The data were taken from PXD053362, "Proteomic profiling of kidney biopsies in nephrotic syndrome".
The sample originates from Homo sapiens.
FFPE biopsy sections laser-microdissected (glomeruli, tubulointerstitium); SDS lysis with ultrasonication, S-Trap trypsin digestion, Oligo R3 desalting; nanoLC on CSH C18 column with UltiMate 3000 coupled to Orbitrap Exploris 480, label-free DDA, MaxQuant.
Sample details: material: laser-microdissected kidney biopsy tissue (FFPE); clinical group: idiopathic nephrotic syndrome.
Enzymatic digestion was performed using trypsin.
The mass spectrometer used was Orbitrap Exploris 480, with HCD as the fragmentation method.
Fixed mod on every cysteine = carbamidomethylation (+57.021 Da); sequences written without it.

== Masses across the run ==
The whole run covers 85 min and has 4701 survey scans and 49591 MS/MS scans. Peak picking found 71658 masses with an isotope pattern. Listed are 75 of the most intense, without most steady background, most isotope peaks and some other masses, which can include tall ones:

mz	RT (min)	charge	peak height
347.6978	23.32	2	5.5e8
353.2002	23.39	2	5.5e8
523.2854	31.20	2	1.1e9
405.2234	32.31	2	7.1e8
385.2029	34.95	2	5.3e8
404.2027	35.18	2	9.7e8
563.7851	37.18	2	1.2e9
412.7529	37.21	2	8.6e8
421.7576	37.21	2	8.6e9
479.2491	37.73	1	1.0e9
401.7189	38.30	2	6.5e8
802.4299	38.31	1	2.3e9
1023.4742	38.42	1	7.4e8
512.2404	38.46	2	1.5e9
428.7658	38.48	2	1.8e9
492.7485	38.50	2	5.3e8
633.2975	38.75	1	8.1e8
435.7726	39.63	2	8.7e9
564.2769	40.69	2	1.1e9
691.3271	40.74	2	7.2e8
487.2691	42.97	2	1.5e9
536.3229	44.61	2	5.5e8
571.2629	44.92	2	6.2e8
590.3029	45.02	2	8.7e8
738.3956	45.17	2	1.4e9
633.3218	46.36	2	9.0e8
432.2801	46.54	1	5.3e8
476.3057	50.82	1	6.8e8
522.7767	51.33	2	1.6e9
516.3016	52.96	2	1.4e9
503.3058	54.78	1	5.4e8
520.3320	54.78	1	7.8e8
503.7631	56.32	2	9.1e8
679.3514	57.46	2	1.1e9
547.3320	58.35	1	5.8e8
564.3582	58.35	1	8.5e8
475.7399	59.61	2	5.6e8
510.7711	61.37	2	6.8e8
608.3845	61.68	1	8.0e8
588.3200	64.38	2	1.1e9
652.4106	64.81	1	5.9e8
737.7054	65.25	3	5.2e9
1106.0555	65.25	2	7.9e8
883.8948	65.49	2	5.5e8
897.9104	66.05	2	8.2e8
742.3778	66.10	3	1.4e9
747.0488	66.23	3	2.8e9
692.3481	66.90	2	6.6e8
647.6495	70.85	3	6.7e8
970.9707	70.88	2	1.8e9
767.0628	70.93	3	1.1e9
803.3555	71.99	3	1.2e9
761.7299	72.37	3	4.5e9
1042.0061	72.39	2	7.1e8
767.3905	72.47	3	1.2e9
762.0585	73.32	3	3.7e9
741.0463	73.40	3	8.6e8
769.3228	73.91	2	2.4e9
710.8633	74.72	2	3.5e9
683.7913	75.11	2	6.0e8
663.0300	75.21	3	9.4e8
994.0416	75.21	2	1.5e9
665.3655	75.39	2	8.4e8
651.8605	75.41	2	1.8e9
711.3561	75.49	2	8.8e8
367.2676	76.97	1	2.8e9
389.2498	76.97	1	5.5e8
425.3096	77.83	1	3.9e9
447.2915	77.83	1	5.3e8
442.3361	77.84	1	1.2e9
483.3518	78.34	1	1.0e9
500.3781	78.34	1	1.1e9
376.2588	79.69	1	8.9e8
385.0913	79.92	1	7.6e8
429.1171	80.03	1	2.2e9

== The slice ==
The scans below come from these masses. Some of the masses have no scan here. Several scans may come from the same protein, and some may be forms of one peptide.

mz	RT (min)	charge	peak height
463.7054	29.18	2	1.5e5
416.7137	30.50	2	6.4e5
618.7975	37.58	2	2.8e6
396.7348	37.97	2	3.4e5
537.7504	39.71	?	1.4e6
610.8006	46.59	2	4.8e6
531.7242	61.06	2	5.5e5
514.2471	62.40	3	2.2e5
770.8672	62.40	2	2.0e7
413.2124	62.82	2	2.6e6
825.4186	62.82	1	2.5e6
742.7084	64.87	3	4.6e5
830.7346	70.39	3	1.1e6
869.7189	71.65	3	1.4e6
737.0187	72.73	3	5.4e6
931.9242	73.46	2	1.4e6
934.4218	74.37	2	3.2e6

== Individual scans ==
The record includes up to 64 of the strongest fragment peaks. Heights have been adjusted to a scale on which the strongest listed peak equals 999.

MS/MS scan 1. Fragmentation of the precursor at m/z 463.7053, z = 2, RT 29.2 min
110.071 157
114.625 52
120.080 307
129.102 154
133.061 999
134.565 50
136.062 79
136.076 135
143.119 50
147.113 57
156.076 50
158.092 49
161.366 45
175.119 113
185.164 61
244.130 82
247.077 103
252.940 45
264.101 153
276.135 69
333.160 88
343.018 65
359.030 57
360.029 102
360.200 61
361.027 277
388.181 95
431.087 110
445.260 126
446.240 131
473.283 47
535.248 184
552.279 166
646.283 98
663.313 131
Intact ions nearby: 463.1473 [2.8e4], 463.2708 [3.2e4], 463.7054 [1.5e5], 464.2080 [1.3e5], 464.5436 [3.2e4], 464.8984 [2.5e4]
Proposed sequence: KDSGFQMN 0.99
From: Serotransferrin (TF, P02787)
Ions assigned: [(133.061, "y1"), (120.080, "Imm-F"), (535.248, "b5"), (264.101, "y2"), (663.313, "b6"), (247.077, "y2-NH3"), (646.283, "b6-NH3"), (388.181, "b4"), (244.130, "b2"), (276.135, "int FQ")]

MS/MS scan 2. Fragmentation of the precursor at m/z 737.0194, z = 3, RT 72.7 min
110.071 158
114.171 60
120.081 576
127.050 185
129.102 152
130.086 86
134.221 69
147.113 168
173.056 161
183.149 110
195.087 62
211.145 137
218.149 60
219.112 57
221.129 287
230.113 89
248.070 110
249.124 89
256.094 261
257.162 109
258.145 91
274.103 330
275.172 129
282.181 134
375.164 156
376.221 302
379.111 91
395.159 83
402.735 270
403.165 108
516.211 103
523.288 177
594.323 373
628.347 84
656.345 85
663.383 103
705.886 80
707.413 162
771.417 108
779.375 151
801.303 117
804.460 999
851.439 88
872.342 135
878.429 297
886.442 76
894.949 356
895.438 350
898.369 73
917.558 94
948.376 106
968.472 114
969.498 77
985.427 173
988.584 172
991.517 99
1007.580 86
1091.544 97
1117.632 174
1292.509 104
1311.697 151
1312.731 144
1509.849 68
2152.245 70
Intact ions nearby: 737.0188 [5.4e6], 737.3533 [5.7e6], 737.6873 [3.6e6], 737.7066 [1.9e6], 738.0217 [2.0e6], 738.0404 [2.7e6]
Proposed sequence: GDTFSCMVGHEALPLAFTQK 0.99
From: Immunoglobulin heavy constant alpha 1 (IGHA1, P01876)
Ions assigned: [(804.460, "y7"), (120.081, "Imm-F"), (594.323, "y5"), (894.949, "y16++"), (274.103, "b3"), (376.221, "y3"), (221.129, "int TF-CO"), (402.735, "y7++"), (256.094, "b3-H2O"), (523.288, "y4"), (1117.632, "y10"), (988.584, "y9"), (147.113, "y1"), (707.413, "y6"), (173.056, "b2"), (110.071, "Imm-H"), (129.102, "y1-H2O"), (1311.697, "y12"), (211.145, "int LP"), (282.181, "int ALP"), (275.172, "y2"), (968.472, "y17++"), (183.149, "int LP-CO"), (248.070, "int SC"), (257.162, "y2-H2O"), (771.417, "y14++"), (403.165, "b4-H2O"), (1292.509, "b12"), (917.558, "y8"), (379.111, "int SCM"), (258.145, "y2-NH3"), (249.124, "int TF"), (230.113, "int TQ"), (851.439, "y15++"), (130.086, "y1-NH3"), (656.345, "y12++"), (705.886, "y13++"), (886.442, "y16-NH3++"), (195.087, "int GH"), (219.112, "int AF")]
Likely interfering peptide: LGEHNIDVLEGNEQFINAAK/3 at m/z 737.71, with y2 218.149, y6 663.383, b7 779.375, b9 991.517, y10 1091.544

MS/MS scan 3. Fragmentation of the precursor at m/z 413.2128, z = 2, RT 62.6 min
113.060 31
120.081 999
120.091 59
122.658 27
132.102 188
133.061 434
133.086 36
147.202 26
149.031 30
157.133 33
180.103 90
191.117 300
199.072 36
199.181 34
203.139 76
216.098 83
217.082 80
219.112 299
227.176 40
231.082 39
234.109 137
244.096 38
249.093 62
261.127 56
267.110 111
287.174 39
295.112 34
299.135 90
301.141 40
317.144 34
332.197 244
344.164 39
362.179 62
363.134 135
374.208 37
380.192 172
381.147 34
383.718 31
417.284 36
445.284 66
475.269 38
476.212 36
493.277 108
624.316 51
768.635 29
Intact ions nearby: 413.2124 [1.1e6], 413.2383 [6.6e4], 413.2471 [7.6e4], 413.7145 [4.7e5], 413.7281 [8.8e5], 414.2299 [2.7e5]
Proposed sequence: FALLM(+15.99)TN 0.98
From: Uromodulin (UMOD, P07911)
Ions assigned: [(120.081, "Imm-F"), (133.061, "y1"), (191.117, "a2"), (219.112, "b2"), (332.197, "b3"), (234.109, "y2"), (363.134, "y3-H2O"), (216.098, "y2-H2O"), (217.082, "y2-NH3"), (445.284, "b4"), (261.127, "int LM(+15.99)"), (227.176, "int LL"), (374.208, "int LLM(+15.99)"), (476.212, "y4-H2O"), (417.284, "a4"), (199.181, "int LL-CO"), (381.147, "y3"), (317.144, "y3-CH4SO")]

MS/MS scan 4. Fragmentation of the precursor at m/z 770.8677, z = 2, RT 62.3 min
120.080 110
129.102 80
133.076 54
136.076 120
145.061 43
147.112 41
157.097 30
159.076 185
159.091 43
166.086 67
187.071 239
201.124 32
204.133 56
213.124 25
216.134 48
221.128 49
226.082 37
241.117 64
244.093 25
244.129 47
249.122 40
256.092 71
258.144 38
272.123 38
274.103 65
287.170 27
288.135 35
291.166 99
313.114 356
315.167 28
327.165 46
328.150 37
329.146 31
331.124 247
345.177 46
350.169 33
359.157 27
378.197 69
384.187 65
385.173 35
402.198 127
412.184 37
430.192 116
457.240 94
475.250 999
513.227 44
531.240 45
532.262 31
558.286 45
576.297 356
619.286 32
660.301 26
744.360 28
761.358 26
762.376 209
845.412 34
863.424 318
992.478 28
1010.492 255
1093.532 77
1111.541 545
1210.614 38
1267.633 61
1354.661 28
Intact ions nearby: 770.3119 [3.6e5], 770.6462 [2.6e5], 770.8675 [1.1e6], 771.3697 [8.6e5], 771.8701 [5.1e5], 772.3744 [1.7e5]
Proposed sequence: DASGVTFTWTPSSGK 0.99
From: Immunoglobulin heavy constant alpha 1 (IGHA1, P01876)
Ions assigned: [(475.250, "y5"), (1111.541, "y10"), (576.297, "y6"), (313.114, "b4-H2O"), (863.424, "y8"), (1010.492, "y9"), (331.124, "b4"), (187.071, "b2"), (762.376, "y7"), (159.076, "a2"), (402.198, "a5"), (430.192, "b5"), (120.080, "Imm-F"), (291.166, "y3"), (457.240, "y5-H2O"), (129.102, "y1-H2O"), (1093.532, "y10-H2O"), (256.092, "b3-H2O"), (378.197, "y4"), (274.103, "b3"), (1267.633, "y12"), (204.133, "y2"), (221.128, "int TF-CO"), (244.129, "int SGV"), (345.177, "int SGVT"), (558.286, "y6-H2O"), (531.240, "b6"), (513.227, "b6-H2O"), (159.091, "Imm-W"), (145.061, "int SG"), (147.112, "y1"), (249.122, "int TF"), (1210.614, "y11"), (258.144, "int GVT"), (272.123, "int PSS"), (412.184, "b5-H2O"), (288.135, "int TW"), (845.412, "y8-H2O"), (350.169, "int TFT"), (201.124, "int VT"), (329.146, "int PSSG"), (157.097, "int GV"), (315.167, "int ASGV"), (1354.661, "y13"), (744.360, "y7-H2O"), (992.478, "y9-H2O"), (660.301, "b7-H2O")]

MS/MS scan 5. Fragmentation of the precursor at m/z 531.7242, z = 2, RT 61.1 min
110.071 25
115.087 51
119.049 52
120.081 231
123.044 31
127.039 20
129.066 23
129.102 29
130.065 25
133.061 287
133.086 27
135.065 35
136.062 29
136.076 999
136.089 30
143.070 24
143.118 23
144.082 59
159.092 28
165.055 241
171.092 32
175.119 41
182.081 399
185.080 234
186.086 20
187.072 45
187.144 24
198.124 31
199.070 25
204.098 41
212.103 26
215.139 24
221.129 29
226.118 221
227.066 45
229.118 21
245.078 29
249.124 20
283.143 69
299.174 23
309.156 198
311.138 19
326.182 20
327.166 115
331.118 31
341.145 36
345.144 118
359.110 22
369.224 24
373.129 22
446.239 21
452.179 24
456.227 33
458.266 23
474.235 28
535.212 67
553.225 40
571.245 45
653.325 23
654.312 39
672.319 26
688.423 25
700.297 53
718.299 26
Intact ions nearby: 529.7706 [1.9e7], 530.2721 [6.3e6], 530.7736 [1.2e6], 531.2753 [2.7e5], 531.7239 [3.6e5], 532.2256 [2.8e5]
Proposed sequence: EDPQTFYY 0.95
From: Serotransferrin (TF, P02787)
Ions assigned: [(136.076, "Imm-Y"), (182.081, "y1"), (120.081, "Imm-F"), (226.118, "int PQ"), (309.156, "int PQT-H2O"), (345.144, "y2"), (327.166, "int PQT"), (283.143, "int FY-CO"), (700.297, "b6-H2O"), (571.245, "b5"), (227.066, "b2-H2O"), (553.225, "b5-H2O"), (341.145, "int DPQ"), (198.124, "int PQ-CO"), (221.129, "int TF-CO"), (245.078, "b2"), (474.235, "int PQTF"), (718.299, "b6"), (452.179, "b4-H2O"), (249.124, "int TF"), (311.138, "int FY")]

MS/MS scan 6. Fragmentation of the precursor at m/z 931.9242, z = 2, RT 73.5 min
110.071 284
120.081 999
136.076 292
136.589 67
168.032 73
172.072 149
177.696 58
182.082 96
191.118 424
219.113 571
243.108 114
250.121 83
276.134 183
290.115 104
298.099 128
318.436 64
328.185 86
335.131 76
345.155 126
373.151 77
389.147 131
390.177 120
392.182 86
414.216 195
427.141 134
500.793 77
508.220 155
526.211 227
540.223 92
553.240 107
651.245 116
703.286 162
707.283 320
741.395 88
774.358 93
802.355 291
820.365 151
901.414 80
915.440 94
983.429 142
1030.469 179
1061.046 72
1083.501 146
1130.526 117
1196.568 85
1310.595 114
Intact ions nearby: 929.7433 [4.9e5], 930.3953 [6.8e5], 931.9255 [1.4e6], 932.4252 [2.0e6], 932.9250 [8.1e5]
Proposed sequence: FAGNYDLVYLHCEVY 0.99
From: Uromodulin (UMOD, P07911)
Ions assigned: [(120.081, "Imm-F"), (219.113, "b2"), (191.118, "a2"), (707.283, "y5"), (136.076, "Imm-Y"), (802.355, "y6-H2O"), (110.071, "Imm-H"), (526.211, "int HCEV"), (414.216, "int YLH"), (276.134, "b3"), (820.365, "y6"), (172.072, "int GN"), (983.429, "y7"), (427.141, "int HCE"), (389.147, "int CEV"), (298.099, "int HC"), (390.177, "b4"), (651.245, "b6-NH3"), (243.108, "int AGN"), (553.240, "b5"), (182.082, "y1"), (540.223, "int LHCE"), (392.182, "y3-H2O"), (328.185, "int DLV"), (373.151, "b4-NH3")]

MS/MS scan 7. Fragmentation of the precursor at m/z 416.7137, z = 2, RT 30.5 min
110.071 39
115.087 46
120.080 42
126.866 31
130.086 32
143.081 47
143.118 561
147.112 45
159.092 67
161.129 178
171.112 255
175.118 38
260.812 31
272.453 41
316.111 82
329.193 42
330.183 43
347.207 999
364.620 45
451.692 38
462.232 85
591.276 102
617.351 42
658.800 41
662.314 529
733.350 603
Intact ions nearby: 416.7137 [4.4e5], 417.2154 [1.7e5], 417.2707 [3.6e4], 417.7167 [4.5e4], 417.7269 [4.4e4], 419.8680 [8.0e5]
Proposed sequence: unknown

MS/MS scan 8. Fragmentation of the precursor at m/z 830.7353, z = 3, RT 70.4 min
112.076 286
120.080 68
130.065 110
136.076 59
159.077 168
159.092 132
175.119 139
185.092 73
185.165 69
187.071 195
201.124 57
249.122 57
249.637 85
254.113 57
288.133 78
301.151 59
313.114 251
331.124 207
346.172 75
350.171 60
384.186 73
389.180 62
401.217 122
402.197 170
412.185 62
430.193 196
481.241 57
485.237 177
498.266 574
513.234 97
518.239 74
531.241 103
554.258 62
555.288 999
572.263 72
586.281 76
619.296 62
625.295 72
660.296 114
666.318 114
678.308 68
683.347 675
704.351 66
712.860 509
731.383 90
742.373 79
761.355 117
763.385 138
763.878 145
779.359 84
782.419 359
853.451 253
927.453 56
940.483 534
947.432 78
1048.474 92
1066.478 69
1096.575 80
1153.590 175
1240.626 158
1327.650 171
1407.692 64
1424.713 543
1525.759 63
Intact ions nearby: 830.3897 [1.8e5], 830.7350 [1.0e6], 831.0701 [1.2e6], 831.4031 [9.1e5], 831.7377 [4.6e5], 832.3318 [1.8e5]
Against scan 4, this peptide measures about 949.46 Da heavier. The peaks in common include scan 4's b2, b4, b5 and b6. Moved by the same mass: that scan's y1 to 1096.575 (y10 here), y2 to 1153.590 (y11 here), y3 to 1240.626 (y12 here), y4 to 1327.650 (y13 here), y5 to 1424.713 (y14 here).
Proposed sequence: DASGVTFTWTPSSGK(+27.99)SAVQGPPER 0.90
From: Immunoglobulin heavy constant alpha 1 (IGHA1, P01876)
Ions assigned: [(555.288, "y5"), (683.347, "y6"), (498.266, "y4"), (1424.713, "y14"), (940.483, "y9"), (712.860, "y14++"), (782.419, "y7"), (853.451, "y8"), (313.114, "b4-H2O"), (331.124, "b4"), (430.193, "b5"), (187.071, "b2"), (485.237, "int PSSGK(+27.99)"), (1153.590, "y11"), (1327.650, "y13"), (402.197, "a5"), (159.077, "a2"), (1240.626, "y12"), (175.119, "y1"), (763.385, "y15++"), (159.092, "Imm-W"), (401.217, "y3"), (660.296, "b7-H2O"), (666.318, "y6-NH3"), (531.241, "b6"), (513.234, "b6-H2O"), (1048.474, "b10-H2O"), (249.637, "y4++"), (779.359, "b8"), (1096.575, "y10"), (288.133, "int TW"), (947.432, "b9-H2O"), (384.186, "y3-NH3"), (185.092, "int PS"), (572.263, "int PSSGK(+27.99)S"), (1066.478, "b10"), (678.308, "b7"), (120.080, "Imm-F"), (704.351, "y14-NH3++"), (1407.692, "y14-NH3"), (1525.759, "y15"), (412.185, "b5-H2O"), (389.180, "int TWT"), (350.171, "int TFT"), (301.151, "int SGK(+27.99)"), (481.241, "y4-NH3"), (249.122, "int TF"), (201.124, "int VT")]

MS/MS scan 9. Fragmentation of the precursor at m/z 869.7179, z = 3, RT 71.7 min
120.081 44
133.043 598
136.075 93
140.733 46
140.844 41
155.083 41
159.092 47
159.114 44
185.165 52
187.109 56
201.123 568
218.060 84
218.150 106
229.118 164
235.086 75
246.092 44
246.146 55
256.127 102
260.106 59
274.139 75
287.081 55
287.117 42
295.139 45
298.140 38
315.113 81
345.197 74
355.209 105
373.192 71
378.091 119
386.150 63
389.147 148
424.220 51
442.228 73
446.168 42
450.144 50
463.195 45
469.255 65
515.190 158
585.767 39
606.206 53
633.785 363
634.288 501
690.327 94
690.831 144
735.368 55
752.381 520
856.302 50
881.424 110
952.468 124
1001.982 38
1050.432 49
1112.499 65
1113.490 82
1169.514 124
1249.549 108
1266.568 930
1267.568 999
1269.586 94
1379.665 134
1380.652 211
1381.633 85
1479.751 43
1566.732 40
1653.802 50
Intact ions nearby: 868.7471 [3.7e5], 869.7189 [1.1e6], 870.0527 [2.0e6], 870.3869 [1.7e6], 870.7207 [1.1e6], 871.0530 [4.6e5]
Proposed sequence: unidentified

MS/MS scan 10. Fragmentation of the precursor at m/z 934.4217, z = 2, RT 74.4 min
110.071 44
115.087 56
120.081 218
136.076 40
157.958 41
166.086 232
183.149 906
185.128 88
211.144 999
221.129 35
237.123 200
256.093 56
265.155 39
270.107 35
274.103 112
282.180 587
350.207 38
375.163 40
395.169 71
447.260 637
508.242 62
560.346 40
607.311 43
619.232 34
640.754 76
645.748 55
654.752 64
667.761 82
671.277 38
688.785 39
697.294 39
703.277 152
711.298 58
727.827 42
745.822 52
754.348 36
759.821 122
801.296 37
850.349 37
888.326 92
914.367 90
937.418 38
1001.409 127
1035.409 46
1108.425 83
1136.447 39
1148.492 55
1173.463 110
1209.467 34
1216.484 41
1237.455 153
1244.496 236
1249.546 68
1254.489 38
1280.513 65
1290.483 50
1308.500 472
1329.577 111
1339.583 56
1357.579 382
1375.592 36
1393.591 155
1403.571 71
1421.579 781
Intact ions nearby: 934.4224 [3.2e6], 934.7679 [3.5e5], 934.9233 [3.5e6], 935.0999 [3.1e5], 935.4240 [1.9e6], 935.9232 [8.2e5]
Proposed sequence: GDTFSCM(+15.99)VGHEALPLAF 0.99
From: Immunoglobulin heavy constant alpha 1 (IGHA1, P01876)
Ions assigned: [(1421.579, "b13"), (447.260, "y4"), (282.180, "int ALP"), (1308.500, "b12"), (1357.579, "b13-CH4SO"), (1244.496, "b12-CH4SO"), (166.086, "y1"), (120.081, "Imm-F"), (237.123, "y2"), (1393.591, "a13"), (1237.455, "b11"), (759.821, "b14++"), (274.103, "b3"), (1173.463, "b11-CH4SO"), (1108.425, "b10"), (1403.571, "b13-H2O"), (395.169, "int GHEA"), (654.752, "b12++"), (711.298, "b13++"), (256.093, "b3-H2O"), (645.748, "b12-H2O++"), (1290.483, "b12-H2O"), (110.071, "Imm-H"), (560.346, "y5"), (350.207, "y3"), (619.232, "b11++"), (1209.467, "a11")]

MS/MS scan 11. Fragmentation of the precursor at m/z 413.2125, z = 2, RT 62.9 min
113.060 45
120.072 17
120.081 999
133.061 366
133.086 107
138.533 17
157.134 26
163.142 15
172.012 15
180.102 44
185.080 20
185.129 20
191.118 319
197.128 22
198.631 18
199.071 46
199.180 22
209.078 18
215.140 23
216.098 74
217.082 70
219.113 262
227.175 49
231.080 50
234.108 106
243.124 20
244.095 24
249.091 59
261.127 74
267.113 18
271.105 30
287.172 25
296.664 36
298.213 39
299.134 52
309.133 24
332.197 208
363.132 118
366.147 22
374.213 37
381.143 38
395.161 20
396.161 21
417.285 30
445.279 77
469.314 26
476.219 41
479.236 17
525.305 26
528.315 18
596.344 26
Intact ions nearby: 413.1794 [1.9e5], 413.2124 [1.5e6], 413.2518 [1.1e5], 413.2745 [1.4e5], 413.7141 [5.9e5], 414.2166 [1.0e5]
Same precursor as scan 3 and at about the same time. Shared peaks include that scan's b2, b3, b4, y1, y2 and y3.
Proposed sequence: FALLM(+15.99)TN 0.98
From: Uromodulin (UMOD, P07911)
Ions assigned: [(120.081, "Imm-F"), (133.061, "y1"), (191.118, "a2"), (219.113, "b2"), (332.197, "b3"), (363.132, "y3-H2O"), (234.108, "y2"), (445.279, "b4"), (216.098, "y2-H2O"), (261.127, "int LM(+15.99)"), (217.082, "y2-NH3"), (249.091, "int M(+15.99)T"), (231.080, "int M(+15.99)T-H2O"), (227.175, "int LL"), (476.219, "y4-H2O"), (298.213, "int ALL"), (381.143, "y3"), (374.213, "int LLM(+15.99)"), (417.285, "a4"), (157.134, "int AL-CO"), (199.180, "int LL-CO"), (185.129, "int AL"), (528.315, "b5-CH4SO")]

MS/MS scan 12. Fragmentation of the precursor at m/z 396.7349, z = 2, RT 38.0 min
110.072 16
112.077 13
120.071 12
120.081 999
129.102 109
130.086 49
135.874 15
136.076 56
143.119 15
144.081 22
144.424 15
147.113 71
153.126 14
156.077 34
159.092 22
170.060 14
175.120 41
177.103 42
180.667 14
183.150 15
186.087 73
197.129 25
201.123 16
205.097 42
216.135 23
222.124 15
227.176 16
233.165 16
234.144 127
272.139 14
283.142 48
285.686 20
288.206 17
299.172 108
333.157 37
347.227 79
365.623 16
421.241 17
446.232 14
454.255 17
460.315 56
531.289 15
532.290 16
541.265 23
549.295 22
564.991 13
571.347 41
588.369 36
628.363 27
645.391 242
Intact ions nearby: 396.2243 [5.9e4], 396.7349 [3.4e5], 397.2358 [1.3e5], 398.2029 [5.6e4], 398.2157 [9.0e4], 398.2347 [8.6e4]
Proposed sequence: FGQLLSK 0.99
From: Serpin B12 (SERPINB12, Q96P63)
Ions assigned: [(120.081, "Imm-F"), (645.391, "y6"), (234.144, "y2"), (129.102, "y1-H2O"), (299.172, "int GQL"), (347.227, "y3"), (186.087, "int GQ"), (147.113, "y1"), (460.315, "y4"), (130.086, "y1-NH3"), (177.103, "a2"), (205.097, "b2"), (571.347, "y5-NH3"), (333.157, "b3"), (588.369, "y5"), (628.363, "y6-NH3"), (216.135, "y2-H2O"), (285.686, "y5-H2O++"), (227.176, "int LL"), (201.123, "int LS"), (446.232, "b4")]

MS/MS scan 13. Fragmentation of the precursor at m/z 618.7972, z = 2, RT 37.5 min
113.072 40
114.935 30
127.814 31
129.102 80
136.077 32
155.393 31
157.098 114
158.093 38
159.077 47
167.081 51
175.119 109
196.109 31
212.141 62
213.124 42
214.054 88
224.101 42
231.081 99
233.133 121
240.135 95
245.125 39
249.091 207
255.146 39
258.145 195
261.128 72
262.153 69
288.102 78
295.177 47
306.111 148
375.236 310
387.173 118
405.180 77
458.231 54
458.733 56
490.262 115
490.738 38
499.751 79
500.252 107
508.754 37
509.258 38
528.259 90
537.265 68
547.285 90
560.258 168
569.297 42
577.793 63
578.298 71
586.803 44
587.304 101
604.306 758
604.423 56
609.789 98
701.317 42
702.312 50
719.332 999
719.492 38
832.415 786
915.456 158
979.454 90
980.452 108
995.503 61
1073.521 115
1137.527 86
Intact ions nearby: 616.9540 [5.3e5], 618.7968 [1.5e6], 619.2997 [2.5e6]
Proposed sequence: VGTM(+15.99)LDGGDLSR 0.99
From: Uromodulin (UMOD, P07911)
Ions assigned: [(719.332, "y7"), (832.415, "y8"), (604.306, "y6"), (375.236, "y3"), (249.091, "int TM(+15.99)"), (258.145, "b3"), (560.258, "y11-H2O++"), (915.456, "y9-CH4SO"), (306.111, "int GTM(+15.99)"), (233.133, "int M(+15.99)L-CO"), (387.173, "b4-H2O"), (490.262, "y4"), (1073.521, "y11-CH4SO"), (157.098, "b2"), (175.119, "y1"), (980.452, "y9 isotope"), (500.252, "b5-H2O"), (231.081, "int TM(+15.99)-H2O"), (609.789, "precursor-H2O++"), (240.135, "b3-H2O"), (979.454, "y9"), (547.285, "y5"), (1137.527, "y11"), (129.102, "a2"), (288.102, "int GTM(+15.99)-H2O"), (405.180, "b4"), (261.128, "int M(+15.99)L"), (262.153, "y2"), (702.312, "y7-NH3"), (159.077, "int GT"), (586.803, "precursor-CH4SO++"), (701.317, "y7-H2O"), (569.297, "b6-CH4SO"), (245.125, "y2-NH3"), (158.093, "y1-NH3")]

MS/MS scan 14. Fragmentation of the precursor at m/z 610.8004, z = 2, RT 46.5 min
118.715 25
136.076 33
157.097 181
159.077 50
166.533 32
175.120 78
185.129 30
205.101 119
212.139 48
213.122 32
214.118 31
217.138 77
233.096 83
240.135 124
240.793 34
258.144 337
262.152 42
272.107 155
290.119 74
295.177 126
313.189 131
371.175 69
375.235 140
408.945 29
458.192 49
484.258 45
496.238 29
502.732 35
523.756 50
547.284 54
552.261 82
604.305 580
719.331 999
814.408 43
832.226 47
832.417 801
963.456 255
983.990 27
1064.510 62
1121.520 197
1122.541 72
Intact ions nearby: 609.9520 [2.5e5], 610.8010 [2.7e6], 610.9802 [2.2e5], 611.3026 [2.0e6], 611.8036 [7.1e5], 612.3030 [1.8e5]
Compared with scan 13, this peptide measures about 15.99 Da lighter. The peaks in common include that scan's b3, y1, y2, y3, y5, y6, y7 and y8. Moved by the same mass: that scan's y9 to 963.456, y11 to 1121.520.
Proposed sequence: VGTMLDGGDLSR 0.99
From: Uromodulin (UMOD, P07911)
Ions assigned: [(719.331, "y7"), (832.417, "y8"), (604.305, "y6"), (258.144, "b3"), (963.456, "y9"), (1121.520, "y11"), (157.097, "b2"), (272.107, "int GTM-H2O"), (375.235, "y3"), (240.135, "b3-H2O"), (205.101, "int TM-CO"), (233.096, "int TM"), (552.261, "y11-H2O++"), (175.120, "y1"), (290.119, "int GTM"), (371.175, "b4-H2O"), (1064.510, "y10"), (547.284, "y5"), (523.756, "y10-H2O++"), (159.077, "int GT"), (484.258, "b5-H2O"), (814.408, "y8-H2O"), (262.152, "y2")]

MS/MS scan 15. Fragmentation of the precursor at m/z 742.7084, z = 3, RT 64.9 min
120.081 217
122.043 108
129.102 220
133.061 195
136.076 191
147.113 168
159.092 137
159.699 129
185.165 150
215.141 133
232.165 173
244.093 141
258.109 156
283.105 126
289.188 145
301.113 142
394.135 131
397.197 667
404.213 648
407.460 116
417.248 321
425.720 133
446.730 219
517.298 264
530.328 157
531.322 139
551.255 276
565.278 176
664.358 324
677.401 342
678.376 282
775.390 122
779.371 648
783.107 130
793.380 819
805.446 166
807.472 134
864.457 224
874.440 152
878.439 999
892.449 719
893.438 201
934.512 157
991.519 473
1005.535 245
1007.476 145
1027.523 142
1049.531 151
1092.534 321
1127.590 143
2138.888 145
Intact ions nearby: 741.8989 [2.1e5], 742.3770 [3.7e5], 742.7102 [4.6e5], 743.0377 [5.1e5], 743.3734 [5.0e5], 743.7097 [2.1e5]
Proposed sequence: LGEHNIEVLEGNEQFIN(+0.98)AAK 0.99
From: Serine protease 1 (PRSS1, P07477) (or a close relative)
Ions assigned: [(793.380, "b7"), (892.449, "b8"), (397.197, "b7++"), (404.213, "y4"), (664.358, "y6"), (1092.534, "y10"), (551.255, "b5"), (517.298, "y5"), (1005.535, "b9"), (864.457, "a8"), (129.102, "y1-H2O"), (446.730, "b8++"), (120.081, "Imm-F"), (147.113, "y1"), (258.109, "int EQ"), (874.440, "b8-H2O"), (289.188, "y3"), (301.113, "int EGN"), (244.093, "int NE"), (283.105, "int EGN-H2O"), (775.390, "y7-NH3")]

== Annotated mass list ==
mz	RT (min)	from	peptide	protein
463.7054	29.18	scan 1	KDSGFQMN	TF
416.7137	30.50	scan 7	unknown	-
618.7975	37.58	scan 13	VGTM(+15.99)LDGGDLSR	UMOD
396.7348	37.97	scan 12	FGQLLSK	SERPINB12
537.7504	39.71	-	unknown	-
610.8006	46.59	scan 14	VGTMLDGGDLSR	UMOD
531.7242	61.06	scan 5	EDPQTFYY	TF
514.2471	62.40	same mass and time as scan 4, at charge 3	DASGVTFTWTPSSGK	IGHA1
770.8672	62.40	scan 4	DASGVTFTWTPSSGK	IGHA1
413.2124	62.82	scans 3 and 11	FALLM(+15.99)TN	UMOD
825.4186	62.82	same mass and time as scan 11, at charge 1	FALLM(+15.99)TN	UMOD
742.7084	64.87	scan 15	LGEHNIEVLEGNEQFIN(+0.98)AAK	PRSS1 (or a close relative)
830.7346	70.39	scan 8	DASGVTFTWTPSSGK(+27.99)SAVQGPPER	IGHA1
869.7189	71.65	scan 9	unknown	-
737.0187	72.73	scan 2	GDTFSCMVGHEALPLAFTQK	IGHA1
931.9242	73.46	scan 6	FAGNYDLVYLHCEVY	UMOD
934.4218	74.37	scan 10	GDTFSCM(+15.99)VGHEALPLAF	IGHA1

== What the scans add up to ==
- Scans 1 and 5: 2 peptides of Serotransferrin (TF, P02787). These scans cover residues 108-115 and 122-129 of its 698 residues.
- Scans 2, 4, 8 and 10: 4 peptides of Immunoglobulin heavy constant alpha 1 (IGHA1, P01876). These scans cover residues 154-177 and 308-327 of its 398 residues.
- Scans 3, 6, 11, 13 and 14: 3 peptides of Uromodulin (UMOD, P07911). These scans cover residues 487-505 and 555-569 of its 640 residues.